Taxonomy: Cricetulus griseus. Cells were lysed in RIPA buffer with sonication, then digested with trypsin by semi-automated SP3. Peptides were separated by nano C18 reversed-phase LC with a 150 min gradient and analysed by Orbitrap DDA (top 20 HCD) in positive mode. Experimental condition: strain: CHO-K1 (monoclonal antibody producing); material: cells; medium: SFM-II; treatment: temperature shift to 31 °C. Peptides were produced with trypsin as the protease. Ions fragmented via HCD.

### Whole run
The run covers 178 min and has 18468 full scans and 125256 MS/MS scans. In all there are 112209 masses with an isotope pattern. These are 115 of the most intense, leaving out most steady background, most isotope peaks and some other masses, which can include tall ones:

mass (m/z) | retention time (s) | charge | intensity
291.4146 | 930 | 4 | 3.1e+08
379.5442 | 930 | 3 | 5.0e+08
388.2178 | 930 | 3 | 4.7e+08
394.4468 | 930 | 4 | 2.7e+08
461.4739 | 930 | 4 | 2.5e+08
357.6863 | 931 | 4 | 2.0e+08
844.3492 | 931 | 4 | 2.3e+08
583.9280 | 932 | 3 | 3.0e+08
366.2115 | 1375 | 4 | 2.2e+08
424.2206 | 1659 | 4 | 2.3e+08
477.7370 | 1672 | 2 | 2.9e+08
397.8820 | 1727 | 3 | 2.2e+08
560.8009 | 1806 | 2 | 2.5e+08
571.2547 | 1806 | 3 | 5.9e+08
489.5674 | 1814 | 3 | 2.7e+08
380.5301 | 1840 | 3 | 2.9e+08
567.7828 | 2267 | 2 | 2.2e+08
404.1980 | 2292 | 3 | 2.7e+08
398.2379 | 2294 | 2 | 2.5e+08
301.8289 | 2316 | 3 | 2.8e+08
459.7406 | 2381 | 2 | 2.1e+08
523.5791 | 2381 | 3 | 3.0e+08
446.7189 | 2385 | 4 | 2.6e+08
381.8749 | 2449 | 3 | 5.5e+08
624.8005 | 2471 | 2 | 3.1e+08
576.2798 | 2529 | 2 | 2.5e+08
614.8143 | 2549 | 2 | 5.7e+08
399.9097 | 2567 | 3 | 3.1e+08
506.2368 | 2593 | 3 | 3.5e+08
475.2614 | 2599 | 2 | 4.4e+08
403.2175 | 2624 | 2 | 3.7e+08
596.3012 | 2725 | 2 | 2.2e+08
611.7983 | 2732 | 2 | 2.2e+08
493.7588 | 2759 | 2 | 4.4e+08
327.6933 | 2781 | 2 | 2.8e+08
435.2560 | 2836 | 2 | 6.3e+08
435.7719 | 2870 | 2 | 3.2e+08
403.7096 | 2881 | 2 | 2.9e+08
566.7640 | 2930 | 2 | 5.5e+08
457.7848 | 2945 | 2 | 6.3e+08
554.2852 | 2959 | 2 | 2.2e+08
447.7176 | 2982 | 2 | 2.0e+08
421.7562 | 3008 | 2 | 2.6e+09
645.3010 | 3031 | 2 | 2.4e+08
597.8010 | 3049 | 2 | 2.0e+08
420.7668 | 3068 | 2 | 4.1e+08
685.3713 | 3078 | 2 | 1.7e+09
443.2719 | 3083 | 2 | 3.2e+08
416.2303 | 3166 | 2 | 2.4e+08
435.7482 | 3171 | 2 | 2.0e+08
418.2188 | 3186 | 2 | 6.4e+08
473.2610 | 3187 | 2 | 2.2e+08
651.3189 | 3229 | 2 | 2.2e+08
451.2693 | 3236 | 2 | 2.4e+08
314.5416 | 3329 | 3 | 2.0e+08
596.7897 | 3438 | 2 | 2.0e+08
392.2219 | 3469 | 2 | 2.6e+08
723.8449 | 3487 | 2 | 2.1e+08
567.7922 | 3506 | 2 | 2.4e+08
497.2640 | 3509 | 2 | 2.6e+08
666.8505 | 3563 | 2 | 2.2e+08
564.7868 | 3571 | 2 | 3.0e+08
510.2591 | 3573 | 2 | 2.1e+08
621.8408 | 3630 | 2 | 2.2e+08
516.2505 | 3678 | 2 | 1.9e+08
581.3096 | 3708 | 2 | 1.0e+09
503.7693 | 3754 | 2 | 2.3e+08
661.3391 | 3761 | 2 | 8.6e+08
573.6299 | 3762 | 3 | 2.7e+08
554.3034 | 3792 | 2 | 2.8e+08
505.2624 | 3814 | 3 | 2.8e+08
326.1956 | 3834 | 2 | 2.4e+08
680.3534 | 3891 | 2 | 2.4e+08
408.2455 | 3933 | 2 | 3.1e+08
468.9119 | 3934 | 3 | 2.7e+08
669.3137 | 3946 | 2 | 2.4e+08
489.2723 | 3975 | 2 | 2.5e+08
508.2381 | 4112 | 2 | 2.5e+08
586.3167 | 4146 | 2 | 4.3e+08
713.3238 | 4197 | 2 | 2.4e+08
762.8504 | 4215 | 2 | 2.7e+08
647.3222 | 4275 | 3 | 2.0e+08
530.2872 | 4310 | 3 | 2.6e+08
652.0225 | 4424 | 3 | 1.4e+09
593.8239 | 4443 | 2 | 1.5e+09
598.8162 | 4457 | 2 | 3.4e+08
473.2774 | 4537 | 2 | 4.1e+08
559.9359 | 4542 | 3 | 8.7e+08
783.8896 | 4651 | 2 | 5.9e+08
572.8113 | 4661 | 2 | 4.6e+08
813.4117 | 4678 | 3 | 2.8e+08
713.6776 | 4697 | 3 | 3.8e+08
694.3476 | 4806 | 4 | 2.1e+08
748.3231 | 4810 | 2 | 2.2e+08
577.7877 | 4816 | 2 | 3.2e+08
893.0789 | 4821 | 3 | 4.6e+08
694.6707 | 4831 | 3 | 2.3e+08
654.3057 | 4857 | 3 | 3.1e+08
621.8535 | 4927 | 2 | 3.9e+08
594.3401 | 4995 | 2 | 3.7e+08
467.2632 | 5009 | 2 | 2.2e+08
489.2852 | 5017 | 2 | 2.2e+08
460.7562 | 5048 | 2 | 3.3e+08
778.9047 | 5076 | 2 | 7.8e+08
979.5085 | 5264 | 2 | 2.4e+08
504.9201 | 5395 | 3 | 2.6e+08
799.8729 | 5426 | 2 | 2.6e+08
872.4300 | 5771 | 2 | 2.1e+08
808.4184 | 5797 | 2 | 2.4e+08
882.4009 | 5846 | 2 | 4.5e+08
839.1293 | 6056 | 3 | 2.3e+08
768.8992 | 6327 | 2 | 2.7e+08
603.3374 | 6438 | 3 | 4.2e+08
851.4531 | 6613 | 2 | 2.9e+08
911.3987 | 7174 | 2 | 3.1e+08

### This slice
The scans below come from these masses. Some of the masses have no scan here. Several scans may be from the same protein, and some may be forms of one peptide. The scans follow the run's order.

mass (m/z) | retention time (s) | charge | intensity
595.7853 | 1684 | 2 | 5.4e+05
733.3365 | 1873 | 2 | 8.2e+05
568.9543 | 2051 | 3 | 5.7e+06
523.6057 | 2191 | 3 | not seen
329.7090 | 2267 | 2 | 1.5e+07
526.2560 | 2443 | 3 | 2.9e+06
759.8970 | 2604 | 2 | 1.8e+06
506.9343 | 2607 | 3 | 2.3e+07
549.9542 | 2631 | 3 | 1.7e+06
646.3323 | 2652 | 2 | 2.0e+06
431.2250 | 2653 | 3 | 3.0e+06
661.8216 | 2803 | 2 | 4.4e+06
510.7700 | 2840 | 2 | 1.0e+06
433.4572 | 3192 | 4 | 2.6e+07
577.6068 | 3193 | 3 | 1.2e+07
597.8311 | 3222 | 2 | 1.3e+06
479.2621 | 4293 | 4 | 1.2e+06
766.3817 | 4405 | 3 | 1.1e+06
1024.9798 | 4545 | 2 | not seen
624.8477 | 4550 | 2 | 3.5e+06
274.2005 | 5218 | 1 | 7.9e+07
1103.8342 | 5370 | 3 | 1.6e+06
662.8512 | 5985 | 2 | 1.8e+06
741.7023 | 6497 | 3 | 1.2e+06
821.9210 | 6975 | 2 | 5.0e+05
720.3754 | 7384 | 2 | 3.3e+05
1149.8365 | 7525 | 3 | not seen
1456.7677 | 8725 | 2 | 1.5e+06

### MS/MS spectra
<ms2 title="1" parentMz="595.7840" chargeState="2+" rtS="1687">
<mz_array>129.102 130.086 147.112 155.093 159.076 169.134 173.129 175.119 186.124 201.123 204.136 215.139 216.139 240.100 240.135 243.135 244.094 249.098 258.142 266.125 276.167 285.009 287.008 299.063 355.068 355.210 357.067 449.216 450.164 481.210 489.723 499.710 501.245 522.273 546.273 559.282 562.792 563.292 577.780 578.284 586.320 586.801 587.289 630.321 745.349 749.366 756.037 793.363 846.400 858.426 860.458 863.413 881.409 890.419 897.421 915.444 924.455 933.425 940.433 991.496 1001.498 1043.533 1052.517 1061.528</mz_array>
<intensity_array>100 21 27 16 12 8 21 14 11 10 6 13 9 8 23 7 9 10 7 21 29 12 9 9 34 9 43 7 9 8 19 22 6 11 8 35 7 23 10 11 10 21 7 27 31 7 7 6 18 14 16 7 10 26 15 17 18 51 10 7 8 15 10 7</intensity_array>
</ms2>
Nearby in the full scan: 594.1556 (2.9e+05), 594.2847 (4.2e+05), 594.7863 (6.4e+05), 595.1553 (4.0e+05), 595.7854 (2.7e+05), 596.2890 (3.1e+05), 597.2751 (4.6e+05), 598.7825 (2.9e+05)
Suggested sequence: GTVSTDAPADTR 0.99
Source protein: DNA repair endonuclease XPF (ERCC4, Q9QYM7)
Fragment matches:
159.076	b2
175.119	y1
240.135	b3-H2O
258.142	b3
276.167	y2
559.282	y5
630.321	y6
745.349	y7
846.400	y8
933.425	y9

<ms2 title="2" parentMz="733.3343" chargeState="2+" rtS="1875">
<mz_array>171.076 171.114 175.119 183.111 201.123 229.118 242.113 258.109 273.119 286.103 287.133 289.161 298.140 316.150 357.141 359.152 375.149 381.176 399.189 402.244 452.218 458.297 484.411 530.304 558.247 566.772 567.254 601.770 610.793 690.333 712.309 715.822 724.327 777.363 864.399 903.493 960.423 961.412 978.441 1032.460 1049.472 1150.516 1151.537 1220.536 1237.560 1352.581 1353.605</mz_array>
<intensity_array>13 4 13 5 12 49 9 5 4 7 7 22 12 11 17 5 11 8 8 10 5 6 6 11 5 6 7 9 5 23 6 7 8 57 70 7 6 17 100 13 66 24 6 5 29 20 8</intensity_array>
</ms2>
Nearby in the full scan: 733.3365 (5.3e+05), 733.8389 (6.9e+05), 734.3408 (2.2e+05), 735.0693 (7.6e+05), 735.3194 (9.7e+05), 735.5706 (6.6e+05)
Suggested sequence: IDSTANSSC(+57.02)QINR 0.99
Source protein: Striatin (Strn, A0A9J7JY89)
Fragment matches:
175.119	y1
201.123	a2
229.118	b2
273.119	ANS internal
287.133	TAN internal
289.161	y2
298.140	b3-H2O
316.150	b3
375.149	DSTA internal
399.189	b4-H2O
402.244	y3
530.304	y4
567.254	y10-NH3^2+
690.333	y5
724.327	p-H2O^2+
777.363	y6
864.399	y7
960.423	y8-H2O
961.412	y8-NH3
978.441	y8
1032.460	y9-NH3
1049.472	y9
1150.516	y10
1220.536	y11-NH3
1237.560	y11
1352.581	y12

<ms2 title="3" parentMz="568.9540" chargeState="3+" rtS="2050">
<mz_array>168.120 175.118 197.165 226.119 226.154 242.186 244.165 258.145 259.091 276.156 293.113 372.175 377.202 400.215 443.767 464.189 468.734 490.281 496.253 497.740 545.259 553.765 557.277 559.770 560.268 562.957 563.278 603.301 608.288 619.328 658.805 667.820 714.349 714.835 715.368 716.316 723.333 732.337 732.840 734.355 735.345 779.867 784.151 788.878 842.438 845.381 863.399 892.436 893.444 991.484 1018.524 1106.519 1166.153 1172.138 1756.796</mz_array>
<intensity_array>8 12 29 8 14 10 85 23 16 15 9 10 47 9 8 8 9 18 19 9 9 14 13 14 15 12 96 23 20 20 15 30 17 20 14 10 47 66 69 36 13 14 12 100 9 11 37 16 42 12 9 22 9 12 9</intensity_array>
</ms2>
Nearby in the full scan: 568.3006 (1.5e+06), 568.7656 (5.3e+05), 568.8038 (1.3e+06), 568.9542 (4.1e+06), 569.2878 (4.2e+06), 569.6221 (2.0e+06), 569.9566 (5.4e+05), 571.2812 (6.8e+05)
Suggested sequence: KIEEVDKEDEITEK 0.99
Source protein: Nucleolar protein 58 (Nop58, A0A8C2MFF6)
Fragment matches:
242.186	b2
258.145	y2-H2O
259.091	EE internal
276.156	y2
372.175	IEE internal
377.202	y3
490.281	y4
496.253	y8^2+
545.259	y9-NH3^2+
553.765	y9^2+
562.957	p-H2O^3+
563.278	p-NH3^3+
603.301	y10^2+
608.288	b10^2+
619.328	y5
658.805	y11-H2O^2+
667.820	y11^2+
715.368	b12^2+
723.333	y12-H2O^2+
732.337	y12^2+
732.840	y12^2+ 13C
734.355	y6
779.867	b13^2+
788.878	y13^2+
845.381	y7-H2O
863.399	y7
991.484	y8
1106.519	y9

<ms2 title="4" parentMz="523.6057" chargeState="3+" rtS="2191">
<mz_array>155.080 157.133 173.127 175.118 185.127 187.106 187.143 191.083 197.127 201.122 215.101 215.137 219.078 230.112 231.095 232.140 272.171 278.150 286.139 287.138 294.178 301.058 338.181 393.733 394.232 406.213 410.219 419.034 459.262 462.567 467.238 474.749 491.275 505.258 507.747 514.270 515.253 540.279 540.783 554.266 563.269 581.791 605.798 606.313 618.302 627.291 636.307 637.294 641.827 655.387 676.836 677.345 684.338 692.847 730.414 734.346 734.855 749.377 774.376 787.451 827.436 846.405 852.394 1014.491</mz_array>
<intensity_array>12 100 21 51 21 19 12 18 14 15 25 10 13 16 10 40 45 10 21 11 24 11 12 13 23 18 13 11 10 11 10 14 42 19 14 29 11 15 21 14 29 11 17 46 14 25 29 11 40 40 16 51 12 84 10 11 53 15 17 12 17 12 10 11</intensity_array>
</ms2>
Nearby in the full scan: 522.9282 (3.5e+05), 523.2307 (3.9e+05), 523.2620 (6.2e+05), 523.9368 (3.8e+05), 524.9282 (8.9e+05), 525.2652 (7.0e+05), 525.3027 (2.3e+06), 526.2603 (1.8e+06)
Suggested sequence: AIIEQHQDKDLMK 0.90
Source protein: Nucleolar pre-ribosomal-associated protein 1 isoform X2 (Urb1, A0A9J7GZC6)
Fragment matches:
157.133	a2
185.127	b2
278.150	y2
507.747	y8^2+
563.269	y9-NH3^2+
627.291	y10-H2O^2+
636.307	y10^2+
692.847	y11^2+
749.377	y6
1014.491	y8

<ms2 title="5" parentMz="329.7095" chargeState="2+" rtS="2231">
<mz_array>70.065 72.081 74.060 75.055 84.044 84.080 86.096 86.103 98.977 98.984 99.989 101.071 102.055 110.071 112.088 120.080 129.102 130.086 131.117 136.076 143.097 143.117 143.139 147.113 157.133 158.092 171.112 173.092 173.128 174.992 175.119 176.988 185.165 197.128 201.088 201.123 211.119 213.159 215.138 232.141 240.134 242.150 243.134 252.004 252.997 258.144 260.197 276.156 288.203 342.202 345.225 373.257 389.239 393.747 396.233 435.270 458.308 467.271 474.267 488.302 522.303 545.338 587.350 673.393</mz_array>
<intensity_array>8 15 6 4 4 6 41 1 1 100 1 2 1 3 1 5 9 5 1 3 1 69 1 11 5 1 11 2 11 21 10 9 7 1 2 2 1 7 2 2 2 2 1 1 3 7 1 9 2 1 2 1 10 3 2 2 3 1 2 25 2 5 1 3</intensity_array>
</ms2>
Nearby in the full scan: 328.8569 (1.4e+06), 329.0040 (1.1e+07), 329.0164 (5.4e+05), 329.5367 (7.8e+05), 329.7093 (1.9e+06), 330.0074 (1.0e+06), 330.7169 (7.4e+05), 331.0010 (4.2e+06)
Suggested sequence: no confident match

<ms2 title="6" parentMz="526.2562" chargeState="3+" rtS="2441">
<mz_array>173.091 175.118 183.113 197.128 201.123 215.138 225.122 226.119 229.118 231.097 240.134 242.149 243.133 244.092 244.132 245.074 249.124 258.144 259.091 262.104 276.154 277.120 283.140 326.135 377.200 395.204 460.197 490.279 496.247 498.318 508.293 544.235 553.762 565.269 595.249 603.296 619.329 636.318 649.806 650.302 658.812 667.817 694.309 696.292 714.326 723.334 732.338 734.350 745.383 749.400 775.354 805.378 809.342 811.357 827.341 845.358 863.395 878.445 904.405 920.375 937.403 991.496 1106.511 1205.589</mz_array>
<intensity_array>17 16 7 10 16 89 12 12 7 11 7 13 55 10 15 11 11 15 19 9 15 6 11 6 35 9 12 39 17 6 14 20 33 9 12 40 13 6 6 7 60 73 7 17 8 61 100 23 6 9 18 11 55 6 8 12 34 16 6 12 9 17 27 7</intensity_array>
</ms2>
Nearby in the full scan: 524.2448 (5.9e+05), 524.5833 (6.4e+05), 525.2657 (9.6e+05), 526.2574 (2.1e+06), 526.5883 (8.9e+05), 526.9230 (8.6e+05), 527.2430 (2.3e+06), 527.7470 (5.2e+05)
Against scan 3, the neutral mass is about 128.09 Da lighter. Recurring here: scan 3's y7, y8, y8^2+, y9, y9^2+, y10^2+, y11^2+ and y12^2+. Moved by the same mass, divided by the ion's charge: that scan's b10^2+ to 544.235 (b9^2+ here).
Suggested sequence: IEEVDKEDEITEK 0.99
Source protein: Nucleolar protein 58 (Nop58, A0A8C2MFF6)
Fragment matches:
201.123	EV-CO internal
215.138	a2
225.122	b2-H2O
229.118	EV internal
231.097	TE internal
243.133	b2
245.074	ED internal
258.144	y2-H2O
259.091	EE internal
276.154	y2
377.200	y3
490.279	y4
496.247	y8^2+
544.235	b9^2+
553.762	y9^2+
603.296	y10^2+
619.329	y5
658.812	y11-H2O^2+
667.817	y11^2+
723.334	y12-H2O^2+
732.338	y12^2+
734.350	y6
863.395	y7
991.496	y8
1106.511	y9
1205.589	y10
Likely co-fragmented peptide: LQDEFENR (2+), giving y1 175.118, b2 242.149, y4 565.269, y5 694.309, y6 809.342, y7 937.403

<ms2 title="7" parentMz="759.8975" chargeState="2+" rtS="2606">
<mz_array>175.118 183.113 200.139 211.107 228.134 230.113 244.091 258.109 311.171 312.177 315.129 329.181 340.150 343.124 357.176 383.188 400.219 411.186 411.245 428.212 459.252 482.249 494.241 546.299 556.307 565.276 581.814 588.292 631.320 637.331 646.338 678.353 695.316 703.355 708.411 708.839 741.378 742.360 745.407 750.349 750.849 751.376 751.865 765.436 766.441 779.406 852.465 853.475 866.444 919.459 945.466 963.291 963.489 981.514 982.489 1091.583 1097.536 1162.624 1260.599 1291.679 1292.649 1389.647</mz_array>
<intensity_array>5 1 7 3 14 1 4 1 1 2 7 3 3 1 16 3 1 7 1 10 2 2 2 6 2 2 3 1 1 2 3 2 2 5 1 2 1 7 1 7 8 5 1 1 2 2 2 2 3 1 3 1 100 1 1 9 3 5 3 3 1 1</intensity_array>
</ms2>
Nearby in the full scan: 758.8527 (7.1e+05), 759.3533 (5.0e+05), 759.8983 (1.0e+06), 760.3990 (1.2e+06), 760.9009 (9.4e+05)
Suggested sequence: LNEAKPSTIATSMR 0.99
Source protein: Eukaryotic translation initiation factor 6 (Eif6, G3HAQ2)
Fragment matches:
175.118	y1
200.139	a2
211.107	b2-NH3
228.134	b2
244.091	NE internal
315.129	NEA internal
329.181	a3
340.150	b3-NH3
357.176	b3
400.219	a4
411.186	b4-NH3
428.212	b4
482.249	y9^2+
494.241	y4
546.299	y10^2+
556.307	b5
565.276	y5
581.814	y11^2+
637.331	y12-H2O^2+
646.338	y12^2+
678.353	y6
703.355	y13^2+
779.406	y7
866.444	y8
963.489	y9
1091.583	y10
1162.624	y11
Likely co-fragmented peptide: QEYDESGPSIVHR (2+), giving b2 258.109, y2 312.177, y3 411.245, y6 708.411, y7 765.436, y8 852.465, y9 981.514

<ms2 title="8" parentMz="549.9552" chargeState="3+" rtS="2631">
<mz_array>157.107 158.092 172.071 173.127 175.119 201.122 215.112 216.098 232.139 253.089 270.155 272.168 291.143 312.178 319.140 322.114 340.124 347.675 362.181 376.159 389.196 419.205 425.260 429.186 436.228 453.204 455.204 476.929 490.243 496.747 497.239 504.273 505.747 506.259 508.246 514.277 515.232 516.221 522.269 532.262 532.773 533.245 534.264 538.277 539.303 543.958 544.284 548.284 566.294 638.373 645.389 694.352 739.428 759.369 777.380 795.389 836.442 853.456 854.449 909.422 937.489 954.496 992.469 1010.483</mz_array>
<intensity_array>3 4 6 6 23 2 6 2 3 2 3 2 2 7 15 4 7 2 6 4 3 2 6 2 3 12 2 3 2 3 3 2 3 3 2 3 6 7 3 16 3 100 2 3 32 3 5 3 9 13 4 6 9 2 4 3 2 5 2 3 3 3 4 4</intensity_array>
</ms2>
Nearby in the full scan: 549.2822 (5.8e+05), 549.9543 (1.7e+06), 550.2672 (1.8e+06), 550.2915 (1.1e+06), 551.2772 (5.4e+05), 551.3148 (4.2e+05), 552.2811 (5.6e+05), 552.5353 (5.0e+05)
Suggested sequence: SDHLIQTNTVNLHR 0.99
Source protein: small monomeric GTPase (Rab9a, G3I185)
Fragment matches:
157.107	y1-H2O
158.092	y1-NH3
173.127	TV-CO internal
175.119	y1
201.122	TV internal
216.098	TN internal
270.155	y4^2+
312.178	y2
322.114	b3-H2O
340.124	b3
347.675	b6^2+
389.196	b7-H2O^2+
425.260	y3
453.204	b4
496.747	b9-H2O^2+
497.239	b9-NH3^2+
505.747	b9^2+
522.269	y4-NH3
539.303	y4
543.958	p-H2O^3+
544.284	p-NH3^3+
548.284	b5-H2O
566.294	b5
638.373	y5
694.352	b6
739.428	y6
777.380	b7-H2O
795.389	b7
836.442	y7-NH3
853.456	y7
937.489	y8-NH3
954.496	y8
992.469	b9-H2O
1010.483	b9

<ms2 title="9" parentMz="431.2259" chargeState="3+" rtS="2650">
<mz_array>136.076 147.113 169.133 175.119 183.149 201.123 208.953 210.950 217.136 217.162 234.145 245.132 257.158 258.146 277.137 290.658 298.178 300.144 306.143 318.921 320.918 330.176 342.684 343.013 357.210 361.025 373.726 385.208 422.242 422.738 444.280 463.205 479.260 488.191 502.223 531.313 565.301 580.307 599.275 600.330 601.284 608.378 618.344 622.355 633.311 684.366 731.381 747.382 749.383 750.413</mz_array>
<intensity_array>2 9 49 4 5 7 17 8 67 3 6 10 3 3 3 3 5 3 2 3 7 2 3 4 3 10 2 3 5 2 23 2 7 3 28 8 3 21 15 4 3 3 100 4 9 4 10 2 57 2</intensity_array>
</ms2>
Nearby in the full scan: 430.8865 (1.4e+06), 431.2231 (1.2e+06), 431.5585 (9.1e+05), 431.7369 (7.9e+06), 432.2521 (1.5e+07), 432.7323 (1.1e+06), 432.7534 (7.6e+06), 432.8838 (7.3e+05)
Suggested sequence: DRTEPITGFQK 0.99
Source protein: Dihydrolipoamide acetyltransferase component of pyruvate dehydrogenase complex (LOC100759869, A0A9J7F613)
Fragment matches:
147.113	y1
257.158	y2-H2O
258.146	y2-NH3
290.658	y5^2+
300.144	b5^2+
422.242	y3
479.260	y4
502.223	b4
580.307	y5
599.275	b5
Likely co-fragmented peptide: IMSSPLSK (2+), giving y2 234.145, b2 245.132, y4 444.280, y5 531.313, y6 618.344, y7 749.383

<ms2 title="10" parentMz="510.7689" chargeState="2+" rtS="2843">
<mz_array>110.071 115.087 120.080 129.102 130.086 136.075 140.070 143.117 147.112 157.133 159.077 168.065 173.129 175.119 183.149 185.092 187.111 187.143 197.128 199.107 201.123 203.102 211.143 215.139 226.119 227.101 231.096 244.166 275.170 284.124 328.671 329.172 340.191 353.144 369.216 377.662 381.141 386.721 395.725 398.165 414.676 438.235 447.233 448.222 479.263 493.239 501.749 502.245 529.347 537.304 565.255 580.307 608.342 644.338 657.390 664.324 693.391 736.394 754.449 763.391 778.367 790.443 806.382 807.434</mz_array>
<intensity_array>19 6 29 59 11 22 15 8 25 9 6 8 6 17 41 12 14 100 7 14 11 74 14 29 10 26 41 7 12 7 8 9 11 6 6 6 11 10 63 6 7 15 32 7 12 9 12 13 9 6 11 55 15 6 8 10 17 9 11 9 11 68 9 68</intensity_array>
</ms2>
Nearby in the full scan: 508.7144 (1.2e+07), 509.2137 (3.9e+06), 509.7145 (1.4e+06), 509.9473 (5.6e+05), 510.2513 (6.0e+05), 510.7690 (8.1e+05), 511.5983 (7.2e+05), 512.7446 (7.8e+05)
Compared with scan 9, this peptide measures about 271.13 Da lighter. Shared peaks include that scan's y1, y4 and y5. Moved by the same mass: scan 9's b4 to 231.096 (b2 here).
Suggested sequence: TEPITGFQK 0.99
Source protein: Dihydrolipoamide acetyltransferase component of pyruvate dehydrogenase complex (LOC100759869, A0A9J7F613)
Fragment matches:
120.080	imm. F
129.102	y1-H2O
130.086	y1-NH3
147.112	y1
203.102	a2
231.096	b2
275.170	y2
386.721	y7-H2O^2+
395.725	y7^2+
479.263	y4
580.307	y5
644.338	PITGFQ internal
693.391	y6
790.443	y7

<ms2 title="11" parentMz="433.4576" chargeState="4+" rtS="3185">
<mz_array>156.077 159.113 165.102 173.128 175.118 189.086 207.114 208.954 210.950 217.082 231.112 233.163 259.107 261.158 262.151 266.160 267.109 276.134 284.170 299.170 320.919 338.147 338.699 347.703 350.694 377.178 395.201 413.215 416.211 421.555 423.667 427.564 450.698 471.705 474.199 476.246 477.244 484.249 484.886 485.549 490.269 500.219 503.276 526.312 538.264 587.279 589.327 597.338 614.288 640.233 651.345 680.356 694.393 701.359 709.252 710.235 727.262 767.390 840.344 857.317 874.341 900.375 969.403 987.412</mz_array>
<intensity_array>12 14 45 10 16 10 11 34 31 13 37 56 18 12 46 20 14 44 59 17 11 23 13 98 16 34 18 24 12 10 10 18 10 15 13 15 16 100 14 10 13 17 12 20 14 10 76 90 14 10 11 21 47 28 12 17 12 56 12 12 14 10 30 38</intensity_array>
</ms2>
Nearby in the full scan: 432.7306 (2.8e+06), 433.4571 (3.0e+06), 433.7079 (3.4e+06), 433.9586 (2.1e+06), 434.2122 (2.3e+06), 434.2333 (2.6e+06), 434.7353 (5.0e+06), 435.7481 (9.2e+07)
Suggested sequence: FLQDHGSDSFLAEHK 0.99
Source protein: peptidylprolyl isomerase (Fkbp3, A0A8C2MYU6)
Fragment matches:
233.163	a2
261.158	b2
266.160	y2-H2O
284.170	y2
299.170	y5^2+
338.147	AEH internal
395.201	y3-H2O
413.215	y3
450.698	b8^2+
484.249	y4
597.338	y5
614.288	y11^2+
900.375	b8
969.403	b9-H2O
987.412	b9

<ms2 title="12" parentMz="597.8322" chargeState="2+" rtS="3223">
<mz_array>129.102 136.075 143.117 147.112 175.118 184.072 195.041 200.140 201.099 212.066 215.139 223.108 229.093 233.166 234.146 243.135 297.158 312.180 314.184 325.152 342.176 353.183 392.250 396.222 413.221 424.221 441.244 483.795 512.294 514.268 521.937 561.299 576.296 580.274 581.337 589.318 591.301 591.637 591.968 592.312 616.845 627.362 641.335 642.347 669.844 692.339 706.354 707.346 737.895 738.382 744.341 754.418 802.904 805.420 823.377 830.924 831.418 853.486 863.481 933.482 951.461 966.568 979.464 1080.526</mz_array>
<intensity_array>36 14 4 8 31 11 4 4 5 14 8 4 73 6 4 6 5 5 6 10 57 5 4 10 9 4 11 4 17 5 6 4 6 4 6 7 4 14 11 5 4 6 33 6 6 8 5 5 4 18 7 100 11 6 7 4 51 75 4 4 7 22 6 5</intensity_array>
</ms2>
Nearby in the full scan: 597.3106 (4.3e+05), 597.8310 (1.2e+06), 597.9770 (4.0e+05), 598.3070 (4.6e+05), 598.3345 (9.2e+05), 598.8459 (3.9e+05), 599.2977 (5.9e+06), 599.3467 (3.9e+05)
Suggested sequence: NNLVLEVTHR 0.99
Source protein: CD109 antigen (H671_4g11682, A0A061I994)
Fragment matches:
175.118	y1
201.099	a2
212.066	b2-NH3
215.139	LE-CO internal
229.093	b2
243.135	LE internal
312.180	y2
314.184	a3
325.152	b3-NH3
342.176	b3
413.221	y3
424.221	b4-NH3
441.244	b4
512.294	y4
589.318	p-NH3^2+
641.335	y5
754.418	y6
853.486	y7
966.568	y8

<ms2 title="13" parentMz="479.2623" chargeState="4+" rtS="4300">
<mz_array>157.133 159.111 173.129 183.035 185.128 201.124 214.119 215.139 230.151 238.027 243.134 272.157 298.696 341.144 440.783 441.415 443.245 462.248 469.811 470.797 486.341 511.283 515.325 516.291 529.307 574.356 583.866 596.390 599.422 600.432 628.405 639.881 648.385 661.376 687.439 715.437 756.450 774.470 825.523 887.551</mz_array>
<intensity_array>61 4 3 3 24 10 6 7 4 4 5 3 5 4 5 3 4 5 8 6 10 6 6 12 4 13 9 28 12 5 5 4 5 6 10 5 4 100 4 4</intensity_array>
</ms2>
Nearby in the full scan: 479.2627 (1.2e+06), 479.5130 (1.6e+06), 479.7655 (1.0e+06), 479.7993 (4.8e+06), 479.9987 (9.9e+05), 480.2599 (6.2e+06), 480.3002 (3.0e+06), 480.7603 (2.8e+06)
Suggested sequence: IEDNFEDIITKPPVRK 0.90
Source protein: Dynein light intermediate chain (Dync1li1, A0A8C2QLB3)
Fragment matches:
215.139	a2
243.134	b2
298.696	y5^2+
469.811	y8^2+
583.866	y10^2+
596.390	y5
639.881	y11-NH3^2+
648.385	y11^2+
825.523	y7

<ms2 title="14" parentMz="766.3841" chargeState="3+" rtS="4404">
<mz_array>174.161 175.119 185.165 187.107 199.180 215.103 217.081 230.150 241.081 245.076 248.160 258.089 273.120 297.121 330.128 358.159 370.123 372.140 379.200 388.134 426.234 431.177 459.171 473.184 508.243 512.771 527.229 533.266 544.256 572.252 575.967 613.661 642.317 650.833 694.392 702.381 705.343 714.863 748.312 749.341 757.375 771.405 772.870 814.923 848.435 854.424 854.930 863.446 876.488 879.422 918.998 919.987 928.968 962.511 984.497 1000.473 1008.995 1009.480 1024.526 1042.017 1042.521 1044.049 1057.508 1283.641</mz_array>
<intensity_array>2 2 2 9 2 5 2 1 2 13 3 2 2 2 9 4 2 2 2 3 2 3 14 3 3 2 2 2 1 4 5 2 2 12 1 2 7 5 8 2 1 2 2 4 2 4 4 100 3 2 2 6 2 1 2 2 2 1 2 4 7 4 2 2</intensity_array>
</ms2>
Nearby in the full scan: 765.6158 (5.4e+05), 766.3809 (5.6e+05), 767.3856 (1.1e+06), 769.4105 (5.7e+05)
Suggested sequence: DVDELPSLQPSVGSPSRPSSSR 0.90
Source protein: Striatin (Strn, A0A9J7JY89)
Fragment matches:
175.119	y1
187.107	a2
215.103	b2
217.081	DE-CO internal
245.076	DE internal
330.128	b3
358.159	DEL internal
426.234	PSLQ internal
431.177	a4
459.171	b4
533.266	y5
572.252	b5
642.317	y13-NH3^2+
650.833	y13^2+
714.863	y14^2+
771.405	y15^2+
814.923	y16^2+
854.930	y17-NH3^2+
863.446	y17^2+
919.987	y18^2+
984.497	y19^2+
1000.473	y10-NH3
1042.017	y20^2+
1042.521	y20^2+ 13C
1283.641	y13-NH3

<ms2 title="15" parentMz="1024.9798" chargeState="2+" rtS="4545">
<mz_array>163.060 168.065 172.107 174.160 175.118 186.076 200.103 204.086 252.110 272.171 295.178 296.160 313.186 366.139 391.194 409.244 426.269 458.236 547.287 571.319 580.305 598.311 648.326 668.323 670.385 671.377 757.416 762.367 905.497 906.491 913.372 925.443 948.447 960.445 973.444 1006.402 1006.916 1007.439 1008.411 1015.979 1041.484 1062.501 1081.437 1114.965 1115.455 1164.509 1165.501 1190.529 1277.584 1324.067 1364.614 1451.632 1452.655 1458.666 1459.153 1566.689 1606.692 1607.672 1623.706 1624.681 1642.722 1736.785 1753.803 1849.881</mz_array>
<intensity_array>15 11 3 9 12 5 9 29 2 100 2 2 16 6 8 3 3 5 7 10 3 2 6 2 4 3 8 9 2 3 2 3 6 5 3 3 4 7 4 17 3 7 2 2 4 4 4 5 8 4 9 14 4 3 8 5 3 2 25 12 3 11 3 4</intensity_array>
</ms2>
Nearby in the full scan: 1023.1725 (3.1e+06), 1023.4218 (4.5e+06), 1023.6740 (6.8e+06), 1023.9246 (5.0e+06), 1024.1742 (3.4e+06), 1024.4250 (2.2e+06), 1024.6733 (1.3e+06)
Suggested sequence: QALLGDSSSQNWNTGVTDR 0.99
Source protein: Syntaxin-6 (Stx6, A0A9J7GY95)
Fragment matches:
172.107	a2
175.118	y1
200.103	b2
295.178	b3-H2O
296.160	b3-NH3
313.186	b3
391.194	y3
409.244	b4-NH3
426.269	b4
547.287	y5
580.305	b6-H2O
598.311	b6
648.326	y6
668.323	b7-NH3
762.367	y7
925.443	y17^2+
948.447	y8
1015.979	p-H2O^2+
1062.501	y9
1277.584	y11
1364.614	y12
1451.632	y13
1566.689	y14
1606.692	y15-NH3
1623.706	y15
1736.785	y16
1849.881	y17

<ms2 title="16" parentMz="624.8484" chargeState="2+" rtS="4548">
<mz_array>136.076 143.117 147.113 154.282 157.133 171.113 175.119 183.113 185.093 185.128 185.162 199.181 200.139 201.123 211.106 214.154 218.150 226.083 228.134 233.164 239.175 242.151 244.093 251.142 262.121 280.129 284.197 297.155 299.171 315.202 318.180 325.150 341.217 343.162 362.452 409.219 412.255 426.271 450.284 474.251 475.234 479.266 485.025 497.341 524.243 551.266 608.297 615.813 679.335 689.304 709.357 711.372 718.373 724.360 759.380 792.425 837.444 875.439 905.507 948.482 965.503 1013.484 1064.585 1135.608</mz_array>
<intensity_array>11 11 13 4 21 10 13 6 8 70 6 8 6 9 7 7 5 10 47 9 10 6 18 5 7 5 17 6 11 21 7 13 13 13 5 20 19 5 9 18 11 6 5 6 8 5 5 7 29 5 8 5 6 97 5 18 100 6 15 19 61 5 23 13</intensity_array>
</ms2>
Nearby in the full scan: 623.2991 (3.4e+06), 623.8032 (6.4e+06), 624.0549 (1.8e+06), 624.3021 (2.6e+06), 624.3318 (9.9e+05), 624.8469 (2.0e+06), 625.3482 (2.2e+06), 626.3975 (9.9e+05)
Suggested sequence: IAVQIVTDAYR 0.99
Source protein: Malic enzyme (A0A8C2QNI5)
Fragment matches:
136.076	imm. Y
143.117	AV-CO internal
157.133	a2
171.113	AV internal
175.119	y1
183.113	VT-H2O internal
185.128	b2
200.139	VQ-CO internal
201.123	VT internal
214.154	QI-CO internal
228.134	VQ internal
242.151	QI internal
284.197	b3
299.171	AVQ internal
341.217	VQI internal
409.219	y3
412.255	b4
474.251	y8-H2O^2+
524.243	y4
724.360	y6
837.444	y7
948.482	y8-NH3
965.503	y8
1135.608	y10
Likely co-fragmented peptide: ENVLIAEGAGFK (2+), giving y1 147.113, b2 244.093, b3 343.162, y7 679.335, y8 792.425, y9 905.507

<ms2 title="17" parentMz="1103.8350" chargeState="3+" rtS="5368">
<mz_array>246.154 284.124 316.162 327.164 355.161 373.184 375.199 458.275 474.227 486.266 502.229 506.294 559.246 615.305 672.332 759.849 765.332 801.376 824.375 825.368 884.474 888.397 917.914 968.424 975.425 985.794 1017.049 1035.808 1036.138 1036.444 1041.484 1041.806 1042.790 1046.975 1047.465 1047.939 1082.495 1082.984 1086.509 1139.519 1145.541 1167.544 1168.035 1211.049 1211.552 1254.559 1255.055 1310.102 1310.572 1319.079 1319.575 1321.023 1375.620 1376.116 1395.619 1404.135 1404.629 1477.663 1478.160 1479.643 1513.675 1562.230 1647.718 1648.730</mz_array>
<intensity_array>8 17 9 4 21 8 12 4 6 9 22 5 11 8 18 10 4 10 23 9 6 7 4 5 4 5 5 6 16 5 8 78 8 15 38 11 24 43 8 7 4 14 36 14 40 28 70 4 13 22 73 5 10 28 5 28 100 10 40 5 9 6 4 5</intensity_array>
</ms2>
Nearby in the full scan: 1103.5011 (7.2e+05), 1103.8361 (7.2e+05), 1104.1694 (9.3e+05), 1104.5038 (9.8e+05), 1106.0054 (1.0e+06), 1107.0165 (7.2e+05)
Suggested sequence: no reliable match

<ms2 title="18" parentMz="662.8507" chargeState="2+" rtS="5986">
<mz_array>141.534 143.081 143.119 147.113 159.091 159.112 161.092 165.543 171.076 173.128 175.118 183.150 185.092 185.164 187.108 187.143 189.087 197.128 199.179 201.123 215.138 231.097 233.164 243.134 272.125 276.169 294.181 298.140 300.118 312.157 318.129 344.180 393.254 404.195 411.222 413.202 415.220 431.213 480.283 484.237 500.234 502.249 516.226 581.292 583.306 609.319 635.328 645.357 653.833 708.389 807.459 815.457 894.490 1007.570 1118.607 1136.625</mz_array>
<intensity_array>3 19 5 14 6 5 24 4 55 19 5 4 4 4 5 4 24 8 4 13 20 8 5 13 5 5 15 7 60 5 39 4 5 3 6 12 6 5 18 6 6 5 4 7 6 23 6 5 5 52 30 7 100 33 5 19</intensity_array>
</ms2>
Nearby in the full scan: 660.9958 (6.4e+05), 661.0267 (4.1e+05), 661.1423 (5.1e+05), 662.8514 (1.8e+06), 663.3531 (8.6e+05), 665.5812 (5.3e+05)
Suggested sequence: STELSVVESVFK 0.99
Source protein: Eukaryotic translation initiation factor 6 (Eif6, G3HAQ2)
Fragment matches:
147.113	y1
159.112	SV-CO internal
161.092	a2
171.076	b2-H2O
173.128	LS-CO internal
187.108	SV internal
189.087	b2
201.123	LS internal
215.138	EL-CO internal
231.097	TE internal
243.134	EL internal
276.169	y2-H2O
294.181	y2
300.118	b3-H2O
318.129	b3
344.180	TEL internal
413.202	b4-H2O
415.220	SVVE internal
431.213	b4
480.283	y4
500.234	b5-H2O
609.319	y5
708.389	y6
807.459	y7
894.490	y8
1007.570	y9
1118.607	y10-H2O
1136.625	y10

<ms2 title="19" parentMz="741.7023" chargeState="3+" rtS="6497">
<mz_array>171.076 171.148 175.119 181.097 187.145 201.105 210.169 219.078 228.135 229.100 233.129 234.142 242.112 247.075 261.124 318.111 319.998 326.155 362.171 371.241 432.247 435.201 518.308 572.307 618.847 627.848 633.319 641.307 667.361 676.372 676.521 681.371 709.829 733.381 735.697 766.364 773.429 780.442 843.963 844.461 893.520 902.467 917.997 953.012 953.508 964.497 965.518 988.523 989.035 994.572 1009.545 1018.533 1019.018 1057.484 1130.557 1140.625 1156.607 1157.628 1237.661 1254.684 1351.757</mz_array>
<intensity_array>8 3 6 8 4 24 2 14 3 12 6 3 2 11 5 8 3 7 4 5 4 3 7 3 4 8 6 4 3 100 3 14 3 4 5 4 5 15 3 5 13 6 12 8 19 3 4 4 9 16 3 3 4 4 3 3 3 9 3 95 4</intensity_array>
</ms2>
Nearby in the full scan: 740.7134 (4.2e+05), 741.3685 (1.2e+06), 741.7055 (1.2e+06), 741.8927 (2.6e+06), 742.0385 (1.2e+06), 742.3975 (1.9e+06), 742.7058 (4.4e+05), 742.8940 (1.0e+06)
Suggested sequence: DMAAFN(+0.98)ERPIIFALSNPTSK 0.75
Source protein: Malic enzyme (A0A8C2QNI5), if the peptide is right
Fragment matches:
219.078	a2
234.142	y2
247.075	b2
318.111	b3
432.247	y4
633.319	y6
735.697	p-H2O^3+
844.461	y15^2+
917.997	y16^2+
953.508	y17^2+
964.497	y9
989.035	y18^2+

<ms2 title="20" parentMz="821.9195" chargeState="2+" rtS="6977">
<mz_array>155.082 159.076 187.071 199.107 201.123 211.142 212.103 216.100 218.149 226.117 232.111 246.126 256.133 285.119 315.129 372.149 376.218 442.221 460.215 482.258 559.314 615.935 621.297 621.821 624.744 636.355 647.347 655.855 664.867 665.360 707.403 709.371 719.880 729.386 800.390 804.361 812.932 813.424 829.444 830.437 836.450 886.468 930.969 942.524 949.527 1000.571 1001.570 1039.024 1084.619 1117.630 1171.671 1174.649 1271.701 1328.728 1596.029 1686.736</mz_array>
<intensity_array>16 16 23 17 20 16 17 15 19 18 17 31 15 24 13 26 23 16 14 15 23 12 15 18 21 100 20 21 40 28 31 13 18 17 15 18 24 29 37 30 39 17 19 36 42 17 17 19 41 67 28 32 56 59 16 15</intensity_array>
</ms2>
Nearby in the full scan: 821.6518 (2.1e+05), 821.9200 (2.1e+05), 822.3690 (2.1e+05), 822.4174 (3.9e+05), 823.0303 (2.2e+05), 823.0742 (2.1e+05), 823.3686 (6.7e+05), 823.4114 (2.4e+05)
Suggested sequence: DAQGPGPALEAFISAAK 0.99
Source protein: Nucleolar pre-ribosomal-associated protein 1 isoform X2 (Urb1, A0A9J7GZC6)
Fragment matches:
155.082	GP internal
159.076	a2
187.071	b2
201.123	y2-NH3
212.103	GPG internal
218.149	y2
226.117	GPA internal
315.129	b3
372.149	b4
376.218	y4
482.258	PALEA internal
559.314	y11^2+
636.355	y13^2+
655.855	y14-H2O^2+
664.867	y14^2+
707.403	y7
719.880	y15-H2O^2+
812.932	p-H2O^2+
813.424	p-NH3^2+
836.450	y8
949.527	y9
1117.630	y11
1174.649	y12
1271.701	y13
1328.728	y14

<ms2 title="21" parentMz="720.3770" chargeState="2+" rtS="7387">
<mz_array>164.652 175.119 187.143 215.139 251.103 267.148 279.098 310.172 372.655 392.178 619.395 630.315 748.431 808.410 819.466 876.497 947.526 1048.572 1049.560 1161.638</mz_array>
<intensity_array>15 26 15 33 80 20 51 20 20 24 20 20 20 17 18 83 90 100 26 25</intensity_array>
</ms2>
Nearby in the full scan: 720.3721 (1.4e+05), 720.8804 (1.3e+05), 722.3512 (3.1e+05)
Suggested sequence: DYLTAGAEAFLLR 0.99
Source protein: DNA repair endonuclease XPF (ERCC4, Q9QYM7)
Fragment matches:
175.119	y1
187.143	LT-CO internal
215.139	LT internal
251.103	a2
279.098	b2
392.178	b3
619.395	y5
748.431	y6
819.466	y7
876.497	y8
947.526	y9
1048.572	y10

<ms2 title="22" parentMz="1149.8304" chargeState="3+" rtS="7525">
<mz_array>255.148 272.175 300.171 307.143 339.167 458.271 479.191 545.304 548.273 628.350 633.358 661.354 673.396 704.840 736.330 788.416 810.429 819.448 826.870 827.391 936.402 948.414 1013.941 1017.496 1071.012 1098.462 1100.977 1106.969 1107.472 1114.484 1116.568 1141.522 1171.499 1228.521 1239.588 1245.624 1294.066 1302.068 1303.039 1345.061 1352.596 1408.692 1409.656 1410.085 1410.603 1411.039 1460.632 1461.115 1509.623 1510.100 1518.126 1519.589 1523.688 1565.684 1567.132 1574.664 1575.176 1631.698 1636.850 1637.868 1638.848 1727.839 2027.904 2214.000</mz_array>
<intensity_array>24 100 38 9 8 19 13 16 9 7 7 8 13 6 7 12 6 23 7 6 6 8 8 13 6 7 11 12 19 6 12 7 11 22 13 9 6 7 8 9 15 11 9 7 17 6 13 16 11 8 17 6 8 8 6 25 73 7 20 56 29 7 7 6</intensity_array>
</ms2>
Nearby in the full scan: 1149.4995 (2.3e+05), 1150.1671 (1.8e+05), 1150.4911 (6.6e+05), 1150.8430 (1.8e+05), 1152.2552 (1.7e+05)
Suggested sequence: WILDTDTFNEWMNEEDYEVNDDKSPVSR 0.99
Source protein: SWI/SNF complex subunit SMARCC2 isoform X14 (Smarcc2, A0A9J7F6I4)
Fragment matches:
272.175	a2
300.171	b2
458.271	y4
545.304	y5
673.396	y6
704.840	y12^2+
788.416	y7
826.870	y14^2+
827.391	b7-H2O
948.414	y16^2+
1013.941	y17^2+
1017.496	y9
1098.462	y18-NH3^2+
1106.969	y18^2+
1107.472	y18^2+ 13C
1116.568	y10
1171.499	y19^2+
1228.521	y20^2+
1245.624	y11
1302.068	y21^2+
1352.596	y22^2+
1408.692	y12
1410.085	y23^2+
1460.632	y24^2+
1509.623	y25-NH3^2+
1518.126	y25^2+
1523.688	y13
1565.684	y26-H2O^2+
1574.664	y26^2+
1575.176	y26^2+ 13C

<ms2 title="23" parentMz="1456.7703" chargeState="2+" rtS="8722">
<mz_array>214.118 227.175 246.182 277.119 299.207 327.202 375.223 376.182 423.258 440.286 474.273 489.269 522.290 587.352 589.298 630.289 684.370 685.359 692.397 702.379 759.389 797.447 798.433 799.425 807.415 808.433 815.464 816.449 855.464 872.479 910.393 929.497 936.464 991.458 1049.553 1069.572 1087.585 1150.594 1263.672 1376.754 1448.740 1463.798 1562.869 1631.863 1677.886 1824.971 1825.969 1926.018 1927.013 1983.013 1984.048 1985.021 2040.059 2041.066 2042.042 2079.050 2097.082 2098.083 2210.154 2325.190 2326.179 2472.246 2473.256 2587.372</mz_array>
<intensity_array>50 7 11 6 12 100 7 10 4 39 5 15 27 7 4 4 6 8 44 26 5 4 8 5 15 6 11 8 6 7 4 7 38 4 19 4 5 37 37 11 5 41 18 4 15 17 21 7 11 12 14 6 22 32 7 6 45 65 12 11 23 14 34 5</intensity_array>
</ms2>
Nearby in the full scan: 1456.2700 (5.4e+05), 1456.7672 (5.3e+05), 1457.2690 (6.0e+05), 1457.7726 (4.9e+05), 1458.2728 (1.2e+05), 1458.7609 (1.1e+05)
Suggested sequence: none found
Seems to contain ions of: NVLIFDLGGGTFDVSILTIEDGIFEVK (2+), giving b2 214.118, y2 246.182, b3 327.202, y3 375.223, b4 440.286, y4 522.290, b5 587.352, y6 692.397, b6 702.379, b7 815.464, y8 936.464, y9 1049.553, b11 1087.585, y10 1150.594, b14 1448.740, y13 1463.798, y14 1562.869, y15 1677.886, y16 1824.971, y17 1926.018, y19 2040.059, y20 2097.082, y21 2210.154, y22 2325.190, y23 2472.246

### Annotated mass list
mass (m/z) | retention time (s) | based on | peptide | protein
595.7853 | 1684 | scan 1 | GTVSTDAPADTR | ERCC4
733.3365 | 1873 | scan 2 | IDSTANSSC(+57.02)QINR | Strn
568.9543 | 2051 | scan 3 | KIEEVDKEDEITEK | Nop58
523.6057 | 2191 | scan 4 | AIIEQHQDKDLMK | Urb1
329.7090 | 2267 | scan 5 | not assigned | -
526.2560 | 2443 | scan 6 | IEEVDKEDEITEK | Nop58
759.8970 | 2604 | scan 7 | LNEAKPSTIATSMR | Eif6
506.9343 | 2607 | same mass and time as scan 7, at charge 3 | LNEAKPSTIATSMR | Eif6
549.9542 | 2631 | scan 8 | SDHLIQTNTVNLHR | Rab9a
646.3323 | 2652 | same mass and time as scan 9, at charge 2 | DRTEPITGFQK | Dihydrolipoamide acetyltransferase component of pyruvate dehydrogenase complex (A0A9J7F613)
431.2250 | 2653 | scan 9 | DRTEPITGFQK | Dihydrolipoamide acetyltransferase component of pyruvate dehydrogenase complex (A0A9J7F613)
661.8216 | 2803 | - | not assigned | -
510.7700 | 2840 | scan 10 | TEPITGFQK | Dihydrolipoamide acetyltransferase component of pyruvate dehydrogenase complex (A0A9J7F613)
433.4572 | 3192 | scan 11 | FLQDHGSDSFLAEHK | Fkbp3
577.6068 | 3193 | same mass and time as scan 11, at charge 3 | FLQDHGSDSFLAEHK | Fkbp3
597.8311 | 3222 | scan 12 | NNLVLEVTHR | CD109 antigen (A0A061I994)
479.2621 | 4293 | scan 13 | IEDNFEDIITKPPVRK | Dync1li1
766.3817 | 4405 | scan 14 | DVDELPSLQPSVGSPSRPSSSR | Strn
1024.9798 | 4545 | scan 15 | QALLGDSSSQNWNTGVTDR | Stx6
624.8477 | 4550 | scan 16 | IAVQIVTDAYR | Malic enzyme (A0A8C2QNI5)
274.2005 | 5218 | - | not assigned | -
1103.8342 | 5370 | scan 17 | not assigned | -
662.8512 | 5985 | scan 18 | STELSVVESVFK | Eif6
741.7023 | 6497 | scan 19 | DMAAFN(+0.98)ERPIIFALSNPTSK (uncertain) | Malic enzyme (A0A8C2QNI5), if the peptide is right
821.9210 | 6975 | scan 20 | DAQGPGPALEAFISAAK | Urb1
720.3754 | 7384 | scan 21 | DYLTAGAEAFLLR | ERCC4
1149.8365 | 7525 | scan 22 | WILDTDTFNEWMNEEDYEVNDDKSPVSR | Smarcc2
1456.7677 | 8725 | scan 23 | not assigned | -

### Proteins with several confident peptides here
- Scans 1 and 21: 2 peptides of DNA repair endonuclease XPF (ERCC4, Q9QYM7). These scans cover residues 419-431 and 656-667 of its 913 residues.
- Scans 2 and 14: 2 peptides of Striatin (Strn, A0A9J7JY89). These scans cover residues 392-413 and 686-698 of its 809 residues.
- Scans 3 and 6: 2 peptides of Nucleolar protein 58 (Nop58, A0A8C2MFF6). These scans cover residues 444-457 of its 538 residues.
- Scans 4 and 20: 2 peptides of Nucleolar pre-ribosomal-associated protein 1 isoform X2 (Urb1, A0A9J7GZC6). These scans cover residues 37-53 and 2029-2041 of its 2297 residues.
- Scans 7 and 18: 2 peptides of Eukaryotic translation initiation factor 6 (Eif6, G3HAQ2). These scans cover residues 212-237 of its 245 residues.
- Scans 9 and 10: 2 peptides of Dihydrolipoamide acetyltransferase component of pyruvate dehydrogenase complex (LOC100759869, A0A9J7F613). These scans cover residues 335-345 of its 566 residues.